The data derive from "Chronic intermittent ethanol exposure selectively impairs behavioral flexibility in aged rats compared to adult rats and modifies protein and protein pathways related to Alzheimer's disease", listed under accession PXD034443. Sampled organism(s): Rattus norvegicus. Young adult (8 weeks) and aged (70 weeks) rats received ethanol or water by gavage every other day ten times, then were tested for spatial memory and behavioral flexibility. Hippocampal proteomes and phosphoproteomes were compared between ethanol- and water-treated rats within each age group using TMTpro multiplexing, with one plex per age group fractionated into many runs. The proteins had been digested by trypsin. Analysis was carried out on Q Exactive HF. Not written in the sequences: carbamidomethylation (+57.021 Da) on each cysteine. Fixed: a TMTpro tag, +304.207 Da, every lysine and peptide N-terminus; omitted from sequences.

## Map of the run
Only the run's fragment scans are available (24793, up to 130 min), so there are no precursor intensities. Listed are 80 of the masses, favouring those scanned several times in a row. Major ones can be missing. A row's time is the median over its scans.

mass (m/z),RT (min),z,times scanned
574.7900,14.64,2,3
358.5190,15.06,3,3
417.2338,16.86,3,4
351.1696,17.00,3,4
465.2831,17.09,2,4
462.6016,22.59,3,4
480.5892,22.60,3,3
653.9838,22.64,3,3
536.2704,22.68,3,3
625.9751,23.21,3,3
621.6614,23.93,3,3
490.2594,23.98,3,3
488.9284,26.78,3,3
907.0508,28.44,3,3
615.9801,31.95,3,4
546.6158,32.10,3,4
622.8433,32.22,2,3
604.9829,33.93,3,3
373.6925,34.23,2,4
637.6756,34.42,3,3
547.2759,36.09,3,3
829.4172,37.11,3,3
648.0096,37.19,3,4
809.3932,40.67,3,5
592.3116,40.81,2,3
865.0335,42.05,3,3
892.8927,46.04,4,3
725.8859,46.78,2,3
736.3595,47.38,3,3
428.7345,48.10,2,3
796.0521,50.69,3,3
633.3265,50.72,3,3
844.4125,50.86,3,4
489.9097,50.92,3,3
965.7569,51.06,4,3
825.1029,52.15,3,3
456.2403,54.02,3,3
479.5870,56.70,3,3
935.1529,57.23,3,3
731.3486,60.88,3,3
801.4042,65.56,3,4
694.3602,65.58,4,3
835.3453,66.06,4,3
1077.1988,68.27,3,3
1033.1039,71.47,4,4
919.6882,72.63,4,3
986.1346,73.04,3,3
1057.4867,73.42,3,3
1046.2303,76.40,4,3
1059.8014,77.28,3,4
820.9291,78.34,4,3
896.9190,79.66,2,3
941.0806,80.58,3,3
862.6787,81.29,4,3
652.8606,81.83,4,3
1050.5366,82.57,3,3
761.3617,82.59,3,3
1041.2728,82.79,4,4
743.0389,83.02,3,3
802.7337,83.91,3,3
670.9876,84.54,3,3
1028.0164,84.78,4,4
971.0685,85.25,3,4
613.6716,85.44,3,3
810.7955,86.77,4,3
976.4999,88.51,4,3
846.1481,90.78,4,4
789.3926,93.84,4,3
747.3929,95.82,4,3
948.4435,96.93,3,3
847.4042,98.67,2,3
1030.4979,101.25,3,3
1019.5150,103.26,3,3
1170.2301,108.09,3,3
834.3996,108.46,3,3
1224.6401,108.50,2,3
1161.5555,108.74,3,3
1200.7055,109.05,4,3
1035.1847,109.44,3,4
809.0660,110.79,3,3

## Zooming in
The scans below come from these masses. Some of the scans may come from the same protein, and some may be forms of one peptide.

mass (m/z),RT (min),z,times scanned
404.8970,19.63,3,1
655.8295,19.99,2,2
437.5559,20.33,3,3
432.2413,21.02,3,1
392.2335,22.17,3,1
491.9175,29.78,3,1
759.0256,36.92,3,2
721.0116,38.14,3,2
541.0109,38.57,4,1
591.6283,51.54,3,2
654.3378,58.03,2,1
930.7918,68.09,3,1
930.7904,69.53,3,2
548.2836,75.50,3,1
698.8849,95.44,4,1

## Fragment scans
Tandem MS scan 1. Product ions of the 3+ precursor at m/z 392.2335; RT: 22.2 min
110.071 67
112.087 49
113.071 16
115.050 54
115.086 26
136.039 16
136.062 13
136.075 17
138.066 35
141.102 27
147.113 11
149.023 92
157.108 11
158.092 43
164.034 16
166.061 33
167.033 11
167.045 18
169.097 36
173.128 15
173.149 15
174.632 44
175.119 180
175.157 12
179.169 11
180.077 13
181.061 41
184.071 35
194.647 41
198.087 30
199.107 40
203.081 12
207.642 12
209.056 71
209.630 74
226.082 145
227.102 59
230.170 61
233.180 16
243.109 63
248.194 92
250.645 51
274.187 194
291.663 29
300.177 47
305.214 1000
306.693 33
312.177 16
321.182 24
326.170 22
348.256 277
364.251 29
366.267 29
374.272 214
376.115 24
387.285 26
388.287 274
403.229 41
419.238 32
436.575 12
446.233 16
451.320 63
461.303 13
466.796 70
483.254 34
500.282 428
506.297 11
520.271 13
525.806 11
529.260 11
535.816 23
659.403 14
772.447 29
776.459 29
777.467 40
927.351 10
Possible identities: unknown

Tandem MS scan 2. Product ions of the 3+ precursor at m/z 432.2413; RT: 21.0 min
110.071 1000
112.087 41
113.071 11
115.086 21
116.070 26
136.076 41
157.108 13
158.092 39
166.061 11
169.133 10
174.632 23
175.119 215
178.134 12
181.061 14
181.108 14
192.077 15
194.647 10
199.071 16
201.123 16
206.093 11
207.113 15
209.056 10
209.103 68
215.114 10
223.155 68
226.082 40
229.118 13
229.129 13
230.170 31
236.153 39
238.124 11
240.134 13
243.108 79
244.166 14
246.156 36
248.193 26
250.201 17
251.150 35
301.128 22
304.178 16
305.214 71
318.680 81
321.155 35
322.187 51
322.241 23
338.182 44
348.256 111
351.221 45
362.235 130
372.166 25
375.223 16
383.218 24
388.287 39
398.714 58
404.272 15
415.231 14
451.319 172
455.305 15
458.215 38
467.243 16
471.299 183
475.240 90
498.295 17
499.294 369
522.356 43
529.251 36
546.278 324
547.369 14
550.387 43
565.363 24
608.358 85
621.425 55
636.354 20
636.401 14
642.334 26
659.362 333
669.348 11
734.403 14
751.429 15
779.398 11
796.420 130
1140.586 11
Possible identities: {"GHHLAHYR": "99%"}
Protein: Secretogranin-1 (Chgb, O35314)
Interpreted peaks: H immonium 110.071, R-17 immonium 112.087, Y immonium 136.076, y(1)-18 157.108, y(1)-17 158.092, y(1) 175.119, internal AH-28 181.108, internal AH 209.103, internal HL-28 223.155, y(3)^2 238.124, internal HL 251.150, internal HY 301.128, whole tag 305.214, b(3)^2 318.680, y(2)-17 321.155, internal HLA 322.187, y(2) 338.182, b(1) 362.235, internal AHY 372.166, b(4)^2 375.223, y(6)^2 398.714, y(3)-17 458.215, y(7)^2 467.243, a(2) 471.299, y(3) 475.240, b(2) 499.294, y(4)-17 529.251, y(4) 546.278, a(3) 608.358, b(3) 636.354, y(5)-17 642.334, y(5) 659.362, y(6)-17 779.398, y(6) 796.420

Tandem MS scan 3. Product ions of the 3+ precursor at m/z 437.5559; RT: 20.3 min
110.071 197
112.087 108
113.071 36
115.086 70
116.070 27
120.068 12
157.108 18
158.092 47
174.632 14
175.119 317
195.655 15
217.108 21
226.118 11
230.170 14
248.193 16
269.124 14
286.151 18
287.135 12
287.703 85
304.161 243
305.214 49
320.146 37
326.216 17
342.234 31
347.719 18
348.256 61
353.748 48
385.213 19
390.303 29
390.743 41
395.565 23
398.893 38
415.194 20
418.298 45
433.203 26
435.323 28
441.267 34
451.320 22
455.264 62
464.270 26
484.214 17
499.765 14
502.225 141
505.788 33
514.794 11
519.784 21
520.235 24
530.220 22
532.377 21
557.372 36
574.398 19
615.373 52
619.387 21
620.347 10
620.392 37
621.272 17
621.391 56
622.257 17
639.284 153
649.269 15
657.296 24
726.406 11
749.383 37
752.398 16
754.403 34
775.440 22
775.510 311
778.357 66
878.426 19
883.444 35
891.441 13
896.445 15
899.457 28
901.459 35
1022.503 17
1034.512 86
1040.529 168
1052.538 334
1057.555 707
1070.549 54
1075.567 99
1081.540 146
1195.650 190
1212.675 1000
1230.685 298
Possible identities: {"IRHS[Phospho]EER": "99%"}
Protein: Secretogranin-1 (Chgb, O35314)
Interpreted peaks: H immonium 110.071, R-17 immonium 112.087, y(1)-18 157.108, y(1)-17 158.092, y(1) 175.119, y(3)^2 217.108, y(2)-18 286.151, y(2)-17 287.135, b(2)^2 287.703, y(2) 304.161, whole tag 305.214, y(5)-98^2 320.146, b(3)-17^2 347.719, a(1) 390.303, b(4)-98^2 390.743, y(3)-18 415.194, b(1) 418.298, y(3) 433.203, b(5)-98^2 455.264, y(4)-98 502.225, b(6)-98^2 519.784, b(2)-17 557.372, b(2) 574.398, y(5)-98 639.284

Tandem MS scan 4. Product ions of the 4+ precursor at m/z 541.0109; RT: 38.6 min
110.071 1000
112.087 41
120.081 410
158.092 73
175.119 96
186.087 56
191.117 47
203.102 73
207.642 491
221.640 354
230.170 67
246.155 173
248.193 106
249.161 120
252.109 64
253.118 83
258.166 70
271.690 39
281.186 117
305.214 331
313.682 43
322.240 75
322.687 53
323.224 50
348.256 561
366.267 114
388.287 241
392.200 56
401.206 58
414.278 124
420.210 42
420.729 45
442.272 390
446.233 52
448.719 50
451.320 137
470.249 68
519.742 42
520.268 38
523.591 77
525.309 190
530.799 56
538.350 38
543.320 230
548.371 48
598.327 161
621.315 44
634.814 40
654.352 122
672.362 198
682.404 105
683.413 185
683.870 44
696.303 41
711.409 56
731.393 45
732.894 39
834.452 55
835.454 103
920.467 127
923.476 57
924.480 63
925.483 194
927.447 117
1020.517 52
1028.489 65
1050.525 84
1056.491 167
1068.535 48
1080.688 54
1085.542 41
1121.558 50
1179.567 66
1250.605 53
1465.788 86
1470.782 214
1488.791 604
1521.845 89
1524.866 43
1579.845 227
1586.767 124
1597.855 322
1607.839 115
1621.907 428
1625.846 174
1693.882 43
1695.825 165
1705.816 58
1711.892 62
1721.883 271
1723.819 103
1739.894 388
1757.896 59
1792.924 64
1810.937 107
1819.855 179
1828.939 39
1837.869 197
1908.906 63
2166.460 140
Possible identities: {"HTEES[Phospho]GEKHNAFS": "99%"}
Protein: Secretogranin-1 (Chgb, O35314)
Interpreted peaks: H immonium 110.071, F immonium 120.081, internal NA-28 158.092, internal NA 186.087, b(1)^2 221.640, internal HN 252.109, y(2) 253.118, whole tag 305.214, b(4)-18^2 392.200, b(4)^2 401.206, a(1) 414.278, b(1) 442.272, b(2)-18 525.309, b(2) 543.320, b(3)-18 654.352, b(3) 672.362, b(6)-98 927.447, b(12)^2 1028.489, b(7)-98 1056.491, b(8)-98 1488.791, b(8) 1586.767, b(9)-98 1625.846, a(9) 1695.825, b(9)-18 1705.816, b(9) 1723.819, b(10)-98 1739.894, b(11)-98 1810.937, b(10)-18 1819.855, b(10) 1837.869, b(11) 1908.906

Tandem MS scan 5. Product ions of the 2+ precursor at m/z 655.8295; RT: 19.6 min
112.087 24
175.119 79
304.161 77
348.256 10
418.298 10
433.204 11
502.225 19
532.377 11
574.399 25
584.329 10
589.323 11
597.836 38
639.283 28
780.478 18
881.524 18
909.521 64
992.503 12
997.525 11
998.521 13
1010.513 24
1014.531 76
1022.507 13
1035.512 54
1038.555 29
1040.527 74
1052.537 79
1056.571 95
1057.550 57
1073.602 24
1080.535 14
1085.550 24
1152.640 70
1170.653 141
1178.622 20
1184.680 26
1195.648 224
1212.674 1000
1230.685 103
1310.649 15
Same neutral mass as scan 3, at another charge. Recurring here: scan 3's b(1), b(2), y(1), y(2) and y(3).
Possible identities: {"IRHS[Phospho]EER": "90%"}
Protein: Secretogranin-1 (Chgb, O35314)
Interpreted peaks: R-17 immonium 112.087, y(1) 175.119, y(2) 304.161, b(1) 418.298, y(3) 433.204, y(4)-98 502.225, b(2) 574.399, y(5)-98 639.283, b(4)-98 780.478, b(5)-98 909.521, b(6)-98 1038.555, precursor 1310.649

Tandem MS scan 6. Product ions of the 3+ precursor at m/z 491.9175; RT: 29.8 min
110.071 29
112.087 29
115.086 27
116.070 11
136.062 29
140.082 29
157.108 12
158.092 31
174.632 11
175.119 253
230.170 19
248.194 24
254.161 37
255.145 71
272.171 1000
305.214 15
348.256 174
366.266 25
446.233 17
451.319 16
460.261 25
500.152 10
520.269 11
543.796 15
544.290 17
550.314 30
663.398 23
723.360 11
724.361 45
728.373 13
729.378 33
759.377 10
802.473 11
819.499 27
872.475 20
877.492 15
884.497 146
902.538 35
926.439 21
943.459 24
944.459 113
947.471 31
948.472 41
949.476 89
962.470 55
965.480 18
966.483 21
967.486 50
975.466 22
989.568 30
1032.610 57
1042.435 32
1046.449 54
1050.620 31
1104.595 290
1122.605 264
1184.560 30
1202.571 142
Possible identities: {"STGLRT[Phospho]SDPR": "75%", "STGLRTS[Phospho]DPR": "25%"}
Protein: Glutaminase kidney isoform, mitochondrial (Gls, P13264)
Interpreted peaks (top candidate): R-17 immonium 112.087, y(1)-18 157.108, y(1)-17 158.092, y(1) 175.119, y(2)-18 254.161, y(2)-17 255.145, y(2) 272.171, whole tag 305.214, b(3) 550.314, b(4) 663.398, b(5)-17 802.473, b(5) 819.499, b(6)-98 902.538, b(7)-98 989.568, b(8)-98 1104.595, b(8)-18 1184.560, b(8) 1202.571

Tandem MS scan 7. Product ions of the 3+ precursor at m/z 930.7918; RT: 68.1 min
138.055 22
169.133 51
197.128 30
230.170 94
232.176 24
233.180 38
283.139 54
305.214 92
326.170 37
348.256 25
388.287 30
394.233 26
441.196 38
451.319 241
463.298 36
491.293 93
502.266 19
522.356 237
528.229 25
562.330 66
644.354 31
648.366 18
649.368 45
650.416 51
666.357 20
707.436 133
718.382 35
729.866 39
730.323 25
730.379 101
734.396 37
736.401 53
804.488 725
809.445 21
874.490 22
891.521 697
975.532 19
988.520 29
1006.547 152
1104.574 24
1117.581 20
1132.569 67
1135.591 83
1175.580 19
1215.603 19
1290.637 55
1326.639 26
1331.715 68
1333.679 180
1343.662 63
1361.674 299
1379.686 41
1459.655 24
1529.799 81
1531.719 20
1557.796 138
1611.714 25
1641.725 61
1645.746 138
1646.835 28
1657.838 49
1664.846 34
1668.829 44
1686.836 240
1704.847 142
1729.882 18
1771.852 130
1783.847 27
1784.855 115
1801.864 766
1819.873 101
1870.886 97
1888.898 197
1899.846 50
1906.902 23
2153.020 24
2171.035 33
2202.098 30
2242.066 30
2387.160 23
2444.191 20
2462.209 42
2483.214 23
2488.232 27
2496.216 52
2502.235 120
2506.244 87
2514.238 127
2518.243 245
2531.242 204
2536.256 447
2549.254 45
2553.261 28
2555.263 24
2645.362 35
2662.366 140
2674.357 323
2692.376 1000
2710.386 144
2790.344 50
Possible identities: {"WASS[Phospho]REETGAPVEDSPGQAK": "85%", "WAS[Phospho]SREETGAPVEDSPGQAK": "10%"}
Protein: Secretogranin-1 (Chgb, O35314)
Interpreted peaks (top candidate): internal PV-28 169.133, internal PV 197.128, internal PGQ 283.139, whole tag 305.214, internal PVE 326.170, y(5)-17^2 394.233, internal PVED 441.196, y(1) 451.319, a(1) 463.298, b(1) 491.293, b(6)-98^2 502.266, y(2) 522.356, internal PVEDS 528.229, b(2) 562.330, b(3) 649.368, y(3) 650.416, y(10)^2 666.357, y(4) 707.436, b(4)-98 718.382, b(11)-98^2 729.866, b(10)^2 730.323, y(12)^2 730.379, y(5) 804.488, b(5)-98 874.490, y(6) 891.521, y(7) 1006.547, y(8)-18 1117.581, b(7)-98 1132.569, y(8) 1135.591, b(9)-98 1290.637, y(10) 1331.715, b(10)-98 1361.674, b(10) 1459.655, b(12)-98 1557.796, b(13)-98 1686.836, b(14)-98 1801.864, b(15)-98 1888.898, b(14) 1899.846, b(18)-98 2171.035, y(19)-98 2202.098, b(19)-98 2242.066, precursor 2790.344

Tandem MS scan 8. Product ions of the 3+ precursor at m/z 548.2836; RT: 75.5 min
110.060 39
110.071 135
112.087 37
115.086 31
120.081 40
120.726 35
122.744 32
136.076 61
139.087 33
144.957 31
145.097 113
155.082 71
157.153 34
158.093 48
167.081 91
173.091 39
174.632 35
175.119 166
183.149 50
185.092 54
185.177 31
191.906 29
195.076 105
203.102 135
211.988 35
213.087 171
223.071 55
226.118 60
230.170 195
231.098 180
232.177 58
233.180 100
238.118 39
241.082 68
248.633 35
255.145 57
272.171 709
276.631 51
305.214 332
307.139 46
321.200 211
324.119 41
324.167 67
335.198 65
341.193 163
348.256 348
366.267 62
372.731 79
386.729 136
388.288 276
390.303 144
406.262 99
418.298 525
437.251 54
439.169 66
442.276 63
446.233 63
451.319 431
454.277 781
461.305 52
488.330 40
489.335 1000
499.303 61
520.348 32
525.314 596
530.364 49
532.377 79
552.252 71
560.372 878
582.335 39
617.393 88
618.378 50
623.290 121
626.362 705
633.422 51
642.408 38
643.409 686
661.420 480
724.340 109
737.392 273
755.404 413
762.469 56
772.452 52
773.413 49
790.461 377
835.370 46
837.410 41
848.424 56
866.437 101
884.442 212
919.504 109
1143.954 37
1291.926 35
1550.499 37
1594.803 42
Possible identities: {"LAATEETAIS[Phospho]PR": "99%"}
Protein: PAXX, non-homologous end joining factor (Paxx, A0A0G2QC22)
Interpreted peaks: R-17 immonium 112.087, internal AT-28 145.097, internal AT-18 155.082, y(1)-17 158.093, internal AT 173.091, y(1) 175.119, internal TE-28 203.102, internal TE-18 213.087, internal TE 231.098, y(2)-17 255.145, y(2) 272.171, y(4)^2 276.631, whole tag 305.214, y(3)-98 341.193, a(1) 390.303, b(1) 418.298, y(3) 439.169, y(4)-98 454.277, b(2) 489.335, y(5)-98 525.314, a(3) 532.377, y(4) 552.252, b(3) 560.372, y(5) 623.290, y(6)-98 626.362, a(4) 633.422, b(4)-18 643.409, b(4) 661.420, y(6) 724.340, y(7)-98 755.404, a(5) 762.469, b(5)-18 772.452, b(5) 790.461, y(7)-18 835.370, y(8)-98 884.442, b(6) 919.504

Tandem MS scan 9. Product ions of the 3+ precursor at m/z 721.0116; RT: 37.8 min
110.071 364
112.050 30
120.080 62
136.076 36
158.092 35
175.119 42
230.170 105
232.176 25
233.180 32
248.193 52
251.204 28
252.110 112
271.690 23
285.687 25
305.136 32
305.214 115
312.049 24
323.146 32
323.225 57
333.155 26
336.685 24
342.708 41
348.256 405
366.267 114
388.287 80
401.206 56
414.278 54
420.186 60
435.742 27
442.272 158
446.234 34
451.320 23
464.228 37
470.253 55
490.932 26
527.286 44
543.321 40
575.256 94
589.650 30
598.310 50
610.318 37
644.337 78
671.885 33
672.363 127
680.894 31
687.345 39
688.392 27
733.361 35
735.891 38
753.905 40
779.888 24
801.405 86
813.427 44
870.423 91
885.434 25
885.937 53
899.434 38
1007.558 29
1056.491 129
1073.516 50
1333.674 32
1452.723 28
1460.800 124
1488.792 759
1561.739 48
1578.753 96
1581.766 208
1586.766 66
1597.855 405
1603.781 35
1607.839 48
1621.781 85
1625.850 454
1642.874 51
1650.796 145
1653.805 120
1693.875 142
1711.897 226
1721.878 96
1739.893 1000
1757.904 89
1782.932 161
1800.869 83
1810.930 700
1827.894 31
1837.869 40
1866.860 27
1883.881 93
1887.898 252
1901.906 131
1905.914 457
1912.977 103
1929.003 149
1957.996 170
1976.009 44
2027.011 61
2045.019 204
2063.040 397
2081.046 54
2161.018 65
The same neutral mass as scan 4, in a different charge state. The peaks in common include scan 4's b(1), b(2), b(3), b(4)^2, b(8) and b(10).
Possible identities: {"HTEES[Phospho]GEKHNAFS": "99%"}
Protein: Secretogranin-1 (Chgb, O35314)
Interpreted peaks: H immonium 110.071, F immonium 120.080, internal HN 252.110, whole tag 305.214, internal HNA 323.146, internal NAF 333.155, b(3)^2 336.685, b(4)^2 401.206, a(1) 414.278, y(4)-18 420.186, b(1) 442.272, b(6)-98^2 464.228, b(2) 543.321, y(5) 575.256, b(3) 672.363, b(4) 801.405, b(9)-98^2 813.427, b(5)-98 870.423, y(6) 1007.558, b(7)-98 1056.491, b(8)-98 1488.792, b(8) 1586.766, y(12)-98 1621.781, b(9)-98 1625.850, b(10)-98 1739.893, b(11)-98 1810.930, b(10) 1837.869, b(12)-98 1957.996, precursor 2161.018

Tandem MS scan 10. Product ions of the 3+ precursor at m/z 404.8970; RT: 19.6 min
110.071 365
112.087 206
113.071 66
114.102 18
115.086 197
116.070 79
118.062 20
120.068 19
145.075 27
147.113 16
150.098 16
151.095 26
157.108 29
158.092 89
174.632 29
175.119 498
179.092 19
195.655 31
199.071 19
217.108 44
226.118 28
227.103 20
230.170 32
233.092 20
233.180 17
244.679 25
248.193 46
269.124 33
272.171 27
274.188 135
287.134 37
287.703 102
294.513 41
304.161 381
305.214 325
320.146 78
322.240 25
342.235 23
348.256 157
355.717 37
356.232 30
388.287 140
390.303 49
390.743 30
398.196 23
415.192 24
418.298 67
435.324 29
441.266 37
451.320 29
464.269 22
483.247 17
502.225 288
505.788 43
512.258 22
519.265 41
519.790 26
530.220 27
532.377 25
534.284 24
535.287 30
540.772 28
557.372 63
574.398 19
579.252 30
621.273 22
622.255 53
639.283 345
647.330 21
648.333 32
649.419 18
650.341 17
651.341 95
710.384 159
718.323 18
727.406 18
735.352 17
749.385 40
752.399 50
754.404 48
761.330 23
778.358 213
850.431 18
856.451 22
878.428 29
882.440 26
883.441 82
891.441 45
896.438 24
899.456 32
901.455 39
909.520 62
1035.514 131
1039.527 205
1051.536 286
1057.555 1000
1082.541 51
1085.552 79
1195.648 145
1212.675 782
Relative to scan 5, the neutral mass is about 97.98 Da lighter. Shared peaks include scan 5's b(1), b(2), y(1) and y(2).
Possible identities: {"IRHS[Dehydrated]EER": "85%"}
Protein: Secretogranin-1 (Chgb, O35314)
Interpreted peaks: H immonium 110.071, R-17 immonium 112.087, y(1)-18 157.108, y(1)-17 158.092, y(1) 175.119, y(3)^2 217.108, y(2)-17 287.134, b(2)^2 287.703, y(2) 304.161, whole tag 305.214, y(5)^2 320.146, b(3)^2 356.232, a(1) 390.303, b(4)^2 390.743, y(6)^2 398.196, y(3)-18 415.192, b(1) 418.298, y(4) 502.225, b(6)^2 519.790, b(2)-17 557.372, b(2) 574.398, y(5)-18 621.273, y(5)-17 622.255, y(5) 639.283, y(6)-17 778.358, b(5) 909.520, precursor 1212.675

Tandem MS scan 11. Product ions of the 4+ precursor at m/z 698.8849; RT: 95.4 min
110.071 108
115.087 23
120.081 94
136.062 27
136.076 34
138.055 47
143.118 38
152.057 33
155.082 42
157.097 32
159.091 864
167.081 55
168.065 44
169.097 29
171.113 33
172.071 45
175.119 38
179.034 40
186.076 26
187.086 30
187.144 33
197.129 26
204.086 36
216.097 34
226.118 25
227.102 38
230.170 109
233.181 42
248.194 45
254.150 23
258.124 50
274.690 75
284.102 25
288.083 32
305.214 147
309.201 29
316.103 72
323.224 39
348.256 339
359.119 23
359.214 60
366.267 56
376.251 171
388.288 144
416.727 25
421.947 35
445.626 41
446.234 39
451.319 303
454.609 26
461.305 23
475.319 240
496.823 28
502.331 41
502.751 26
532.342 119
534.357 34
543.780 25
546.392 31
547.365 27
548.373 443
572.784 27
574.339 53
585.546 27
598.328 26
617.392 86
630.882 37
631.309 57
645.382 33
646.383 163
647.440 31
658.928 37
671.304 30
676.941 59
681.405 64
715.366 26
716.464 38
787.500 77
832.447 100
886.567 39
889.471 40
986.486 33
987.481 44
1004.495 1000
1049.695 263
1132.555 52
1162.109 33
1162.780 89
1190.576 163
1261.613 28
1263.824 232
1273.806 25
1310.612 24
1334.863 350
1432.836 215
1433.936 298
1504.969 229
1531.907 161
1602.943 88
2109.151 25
Possible identities: {"AVGNADGDWAVATLKS[Phospho]PK": "99%"}
Protein: Shisa family member 9 (Shisa9, A0A8I6ACW8)
Interpreted peaks: internal AV-28 143.118, internal VG 157.097, W immonium 159.091, internal AV 171.113, internal GN 172.071, internal WA 258.124, y(2)^2 274.690, internal DGD 288.083, whole tag 305.214, y(3)-98^2 309.201, a(1) 348.256, internal ADGD 359.119, b(1) 376.251, y(1) 451.319, y(6)^3 454.609, b(2) 475.319, b(3) 532.342, internal LK 546.392, y(2) 548.373, y(4)^2 574.339, y(3)-98 617.392, y(5)^2 630.882, b(4) 646.383, internal TLK 647.440, y(6)^2 681.405, y(3) 715.366, b(6) 832.447, b(7) 889.471, b(8)-18 986.486, b(8) 1004.495, y(4)-98 1049.695, y(5)-98 1162.780, b(9) 1190.576, b(10) 1261.613, y(6)-98 1263.824, y(7)-98 1334.863, y(7) 1432.836, y(8)-98 1433.936, y(9)-98 1504.969, y(8) 1531.907, y(9) 1602.943

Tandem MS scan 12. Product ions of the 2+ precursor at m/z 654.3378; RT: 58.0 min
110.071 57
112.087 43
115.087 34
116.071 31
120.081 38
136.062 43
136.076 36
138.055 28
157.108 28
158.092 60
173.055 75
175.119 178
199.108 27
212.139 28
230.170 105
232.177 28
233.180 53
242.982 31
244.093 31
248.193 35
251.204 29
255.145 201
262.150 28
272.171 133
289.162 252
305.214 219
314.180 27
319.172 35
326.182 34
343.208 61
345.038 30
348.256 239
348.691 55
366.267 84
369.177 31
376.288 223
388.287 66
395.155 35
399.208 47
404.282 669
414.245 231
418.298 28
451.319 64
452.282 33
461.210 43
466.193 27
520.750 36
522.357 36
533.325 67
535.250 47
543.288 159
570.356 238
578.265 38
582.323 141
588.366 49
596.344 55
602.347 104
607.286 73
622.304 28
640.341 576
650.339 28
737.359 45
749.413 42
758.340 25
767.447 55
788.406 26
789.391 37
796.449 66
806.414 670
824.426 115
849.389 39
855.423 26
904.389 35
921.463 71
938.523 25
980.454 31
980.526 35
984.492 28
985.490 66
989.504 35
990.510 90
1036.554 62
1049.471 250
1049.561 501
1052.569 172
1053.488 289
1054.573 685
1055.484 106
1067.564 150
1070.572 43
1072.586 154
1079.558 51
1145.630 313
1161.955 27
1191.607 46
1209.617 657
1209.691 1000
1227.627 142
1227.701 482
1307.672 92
Possible identities: {"VPS[Phospho]PEAAPR": "99%"}
Protein: PAXX, non-homologous end joining factor (Paxx, A0A0G2QC22)
Interpreted peaks: R-17 immonium 112.087, y(1)-18 157.108, y(1)-17 158.092, y(1) 175.119, y(2)-17 255.145, y(2) 272.171, whole tag 305.214, y(3)-17 326.182, y(3) 343.208, internal PEAA 369.177, a(1) 376.288, b(1) 404.282, y(4) 414.245, y(5) 543.288, b(3)-98 570.356, y(6) 640.341, b(5)-98 796.449, y(8)-98 806.414, y(8) 904.389, b(7)-98 938.523, precursor 1307.672

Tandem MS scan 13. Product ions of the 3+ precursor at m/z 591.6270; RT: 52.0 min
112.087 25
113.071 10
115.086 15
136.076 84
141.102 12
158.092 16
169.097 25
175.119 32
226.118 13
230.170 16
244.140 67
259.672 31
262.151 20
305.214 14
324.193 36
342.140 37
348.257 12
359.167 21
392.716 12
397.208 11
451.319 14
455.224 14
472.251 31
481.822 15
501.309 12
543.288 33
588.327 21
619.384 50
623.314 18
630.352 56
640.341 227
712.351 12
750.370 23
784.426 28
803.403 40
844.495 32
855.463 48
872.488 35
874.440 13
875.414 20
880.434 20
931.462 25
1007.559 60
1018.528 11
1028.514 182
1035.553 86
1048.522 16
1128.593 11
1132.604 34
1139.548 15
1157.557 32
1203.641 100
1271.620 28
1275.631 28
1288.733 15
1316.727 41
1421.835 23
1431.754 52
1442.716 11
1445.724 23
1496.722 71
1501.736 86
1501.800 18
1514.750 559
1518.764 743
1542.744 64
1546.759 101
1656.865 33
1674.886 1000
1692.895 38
Possible identities: {"GREPGAYPALDS[Phospho]R": "99%"}
Protein: Secretogranin-1 (Chgb, O35314)
Interpreted peaks: R-17 immonium 112.087, Y immonium 136.076, y(1)-17 158.092, y(1) 175.119, internal PGA 226.118, y(2)-98 244.140, b(2)^2 259.672, whole tag 305.214, b(3)^2 324.193, y(3)-98 359.167, b(5)-17^2 392.716, internal PALD 397.208, y(4)-98 472.251, b(2)-17 501.309, y(5)-98 543.288, a(3) 619.384, b(3)-17 630.352, y(6)-98 640.341, b(5)-17 784.426, y(7)-98 803.403, a(6) 844.495, b(6)-17 855.463, b(6) 872.488, y(8)-98 874.440, y(9)-98 931.462, a(7) 1007.559, b(7)-17 1018.528, y(10)-98 1028.514, b(7) 1035.553, b(8) 1132.604, y(11)-98 1157.557, b(9) 1203.641, a(10) 1288.733, b(10) 1316.727, b(11) 1431.754

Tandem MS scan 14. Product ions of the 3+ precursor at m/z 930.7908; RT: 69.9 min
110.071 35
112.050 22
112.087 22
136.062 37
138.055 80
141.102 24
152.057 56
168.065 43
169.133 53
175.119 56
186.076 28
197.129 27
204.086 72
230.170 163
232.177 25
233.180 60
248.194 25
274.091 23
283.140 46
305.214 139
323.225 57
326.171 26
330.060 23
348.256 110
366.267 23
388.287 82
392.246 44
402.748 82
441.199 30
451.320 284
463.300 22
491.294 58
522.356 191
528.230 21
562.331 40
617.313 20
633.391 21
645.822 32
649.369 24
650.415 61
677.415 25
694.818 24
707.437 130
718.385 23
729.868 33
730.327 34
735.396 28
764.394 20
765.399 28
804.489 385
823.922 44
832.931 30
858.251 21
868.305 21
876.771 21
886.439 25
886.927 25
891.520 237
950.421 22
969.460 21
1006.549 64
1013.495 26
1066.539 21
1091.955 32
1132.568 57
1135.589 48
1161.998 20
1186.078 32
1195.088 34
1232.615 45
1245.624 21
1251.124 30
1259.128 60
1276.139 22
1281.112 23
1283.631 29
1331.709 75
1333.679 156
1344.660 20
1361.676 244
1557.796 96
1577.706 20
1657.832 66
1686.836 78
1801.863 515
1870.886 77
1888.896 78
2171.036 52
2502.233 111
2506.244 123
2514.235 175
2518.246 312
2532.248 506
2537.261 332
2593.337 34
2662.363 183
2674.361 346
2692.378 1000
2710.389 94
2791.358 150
Same precursor as scan 7, but 2 min later. The peaks in common include scan 7's y(2), y(3), y(4), y(5), y(6), y(7), y(8) and y(10).
Possible identities: {"WASS[Phospho]REETGAPVEDSPGQAK": "80%", "WAS[Phospho]SREETGAPVEDSPGQAK": "15%", "WASSREET[Phospho]GAPVEDSPGQAK": "5%"}
Protein: Secretogranin-1 (Chgb, O35314)
Interpreted peaks (top candidate): R-17 immonium 112.087, internal PGQ 283.140, whole tag 305.214, internal PVE 326.171, y(5)^2 402.748, internal PVED 441.199, y(1) 451.320, a(1) 463.300, b(1) 491.294, y(2) 522.356, internal PVEDS 528.230, b(2) 562.331, b(8)-98^2 617.313, y(3)-17 633.391, b(9)-98^2 645.822, y(3) 650.415, b(9)^2 694.818, y(4) 707.437, b(4)-98 718.385, b(11)-98^2 729.868, b(10)^2 730.327, y(5) 804.489, y(6) 891.520, b(14)^2 950.421, y(7) 1006.549, b(7)-98 1132.568, y(8) 1135.589, y(10) 1331.709, b(10)-98 1361.676, b(12)-98 1557.796, b(13)-98 1686.836, b(14)-98 1801.863, b(15)-98 1888.896, b(18)-98 2171.036

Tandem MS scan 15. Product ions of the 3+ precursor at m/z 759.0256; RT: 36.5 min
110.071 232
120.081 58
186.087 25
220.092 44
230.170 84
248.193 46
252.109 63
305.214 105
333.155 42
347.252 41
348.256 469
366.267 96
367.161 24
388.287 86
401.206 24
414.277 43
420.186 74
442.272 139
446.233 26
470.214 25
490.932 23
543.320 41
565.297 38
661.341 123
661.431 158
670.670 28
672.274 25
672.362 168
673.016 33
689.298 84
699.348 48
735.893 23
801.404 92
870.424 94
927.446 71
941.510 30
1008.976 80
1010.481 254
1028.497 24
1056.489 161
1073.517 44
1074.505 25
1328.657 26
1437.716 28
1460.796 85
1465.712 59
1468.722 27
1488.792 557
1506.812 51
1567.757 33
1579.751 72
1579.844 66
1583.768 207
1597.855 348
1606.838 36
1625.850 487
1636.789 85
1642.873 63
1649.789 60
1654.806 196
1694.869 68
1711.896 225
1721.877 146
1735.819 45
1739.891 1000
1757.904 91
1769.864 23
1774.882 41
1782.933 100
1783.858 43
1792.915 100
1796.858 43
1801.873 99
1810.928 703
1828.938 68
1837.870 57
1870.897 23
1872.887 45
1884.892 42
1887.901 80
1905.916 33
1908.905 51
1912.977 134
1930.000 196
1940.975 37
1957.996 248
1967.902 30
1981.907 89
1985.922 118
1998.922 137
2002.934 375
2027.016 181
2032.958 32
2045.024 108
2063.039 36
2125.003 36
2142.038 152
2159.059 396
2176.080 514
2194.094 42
Compared with scan 4, the neutral mass is about 114.04 Da heavier. Shared peaks include that scan's b(1), b(2), b(3), b(4)^2, b(10), b(11) and b(12)^2. Moved by the same mass: that scan's y(2) to 367.161 (y(3) here).
Possible identities: {"HTEES[Phospho]GEKHNAFSN": "99%"}
Protein: Secretogranin-1 (Chgb, O35314)
Interpreted peaks: H immonium 110.071, F immonium 120.081, y(2) 220.092, whole tag 305.214, internal NAF 333.155, y(3) 367.161, b(4)^2 401.206, a(1) 414.277, y(4)-18 420.186, b(1) 442.272, internal HNAF 470.214, b(2) 543.320, y(6)-17 672.274, b(3) 672.362, y(6) 689.298, b(4) 801.404, b(5)-98 870.424, b(6)-98 927.446, b(12)^2 1028.497, b(7)-98 1056.489, b(8)-98 1488.792, b(9)-98 1625.850, y(13)-98 1735.819, b(10)-98 1739.891, b(11)-98 1810.928, b(10) 1837.870, b(11) 1908.905, b(12)-98 1957.996, b(13)-98 2045.024, b(13)-18 2125.003

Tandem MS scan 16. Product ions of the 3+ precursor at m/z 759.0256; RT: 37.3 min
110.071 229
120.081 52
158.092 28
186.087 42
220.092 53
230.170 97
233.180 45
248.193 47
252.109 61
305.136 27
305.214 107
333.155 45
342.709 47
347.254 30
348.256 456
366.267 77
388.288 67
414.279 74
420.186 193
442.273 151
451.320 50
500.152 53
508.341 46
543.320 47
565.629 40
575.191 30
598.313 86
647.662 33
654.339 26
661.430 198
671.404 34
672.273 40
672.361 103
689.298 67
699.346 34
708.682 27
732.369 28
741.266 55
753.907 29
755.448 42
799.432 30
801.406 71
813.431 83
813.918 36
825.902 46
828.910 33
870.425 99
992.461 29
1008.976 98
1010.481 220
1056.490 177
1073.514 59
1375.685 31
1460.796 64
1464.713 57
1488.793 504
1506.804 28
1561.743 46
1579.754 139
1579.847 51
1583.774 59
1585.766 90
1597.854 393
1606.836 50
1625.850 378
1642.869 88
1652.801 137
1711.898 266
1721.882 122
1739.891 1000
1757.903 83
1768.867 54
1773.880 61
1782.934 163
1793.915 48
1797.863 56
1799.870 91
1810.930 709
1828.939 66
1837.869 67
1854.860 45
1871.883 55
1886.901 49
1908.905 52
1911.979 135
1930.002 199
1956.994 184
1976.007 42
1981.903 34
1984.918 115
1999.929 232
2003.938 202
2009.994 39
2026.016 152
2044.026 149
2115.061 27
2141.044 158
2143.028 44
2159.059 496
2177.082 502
Same precursor as scan 15. Recurring here: that scan's b(1), b(2), b(3), b(4), b(10), b(11), y(2) and y(6).
Possible identities: {"HTEES[Phospho]GEKHNAFSN": "99%"}
Protein: Secretogranin-1 (Chgb, O35314)
Interpreted peaks: H immonium 110.071, F immonium 120.081, y(2) 220.092, whole tag 305.214, internal NAF 333.155, a(1) 414.279, y(4)-18 420.186, b(1) 442.273, b(2) 543.320, y(9)^2 654.339, y(6)-17 672.273, b(3) 672.361, y(6) 689.298, internal KHNA 755.448, b(4) 801.406, b(9)-98^2 813.431, b(5)-98 870.425, b(7)-98 1056.490, b(8)-98 1488.793, b(9)-98 1625.850, b(10)-98 1739.891, b(11)-98 1810.930, b(10) 1837.869, b(11) 1908.905

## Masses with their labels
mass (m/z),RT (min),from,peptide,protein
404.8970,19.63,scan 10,IRHS[Dehydrated]EER,Chgb
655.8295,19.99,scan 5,IRHS[Phospho]EER,Chgb
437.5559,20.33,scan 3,IRHS[Phospho]EER,Chgb
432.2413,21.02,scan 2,GHHLAHYR,Chgb
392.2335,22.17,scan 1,unassigned,-
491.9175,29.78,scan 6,STGLRT[Phospho]SDPR (site uncertain),Gls
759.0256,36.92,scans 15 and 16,HTEES[Phospho]GEKHNAFSN,Chgb
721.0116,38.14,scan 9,HTEES[Phospho]GEKHNAFS,Chgb
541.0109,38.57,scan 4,HTEES[Phospho]GEKHNAFS,Chgb
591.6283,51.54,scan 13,GREPGAYPALDS[Phospho]R,Chgb
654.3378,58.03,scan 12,VPS[Phospho]PEAAPR,Paxx
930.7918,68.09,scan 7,WASS[Phospho]REETGAPVEDSPGQAK (site uncertain),Chgb
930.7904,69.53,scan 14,WASS[Phospho]REETGAPVEDSPGQAK (site uncertain),Chgb
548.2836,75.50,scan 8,LAATEETAIS[Phospho]PR,Paxx
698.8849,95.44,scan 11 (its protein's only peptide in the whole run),AVGNADGDWAVATLKS[Phospho]PK,Shisa9 (rests on one peptide)

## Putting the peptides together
- Scans 2, 3, 4, 5, 7, 9, 10, 13, 14, 15 and 16: 6 peptides of Secretogranin-1 (Chgb, O35314). These scans cover residues 97-116, 152-158, 186-199, 324-331 and 418-430 of its 675 residues.
- Scans 8 and 12: 2 peptides of PAXX, non-homologous end joining factor (Paxx, A0A0G2QC22). These scans cover residues 134-142 and 161-172 of its 225 residues.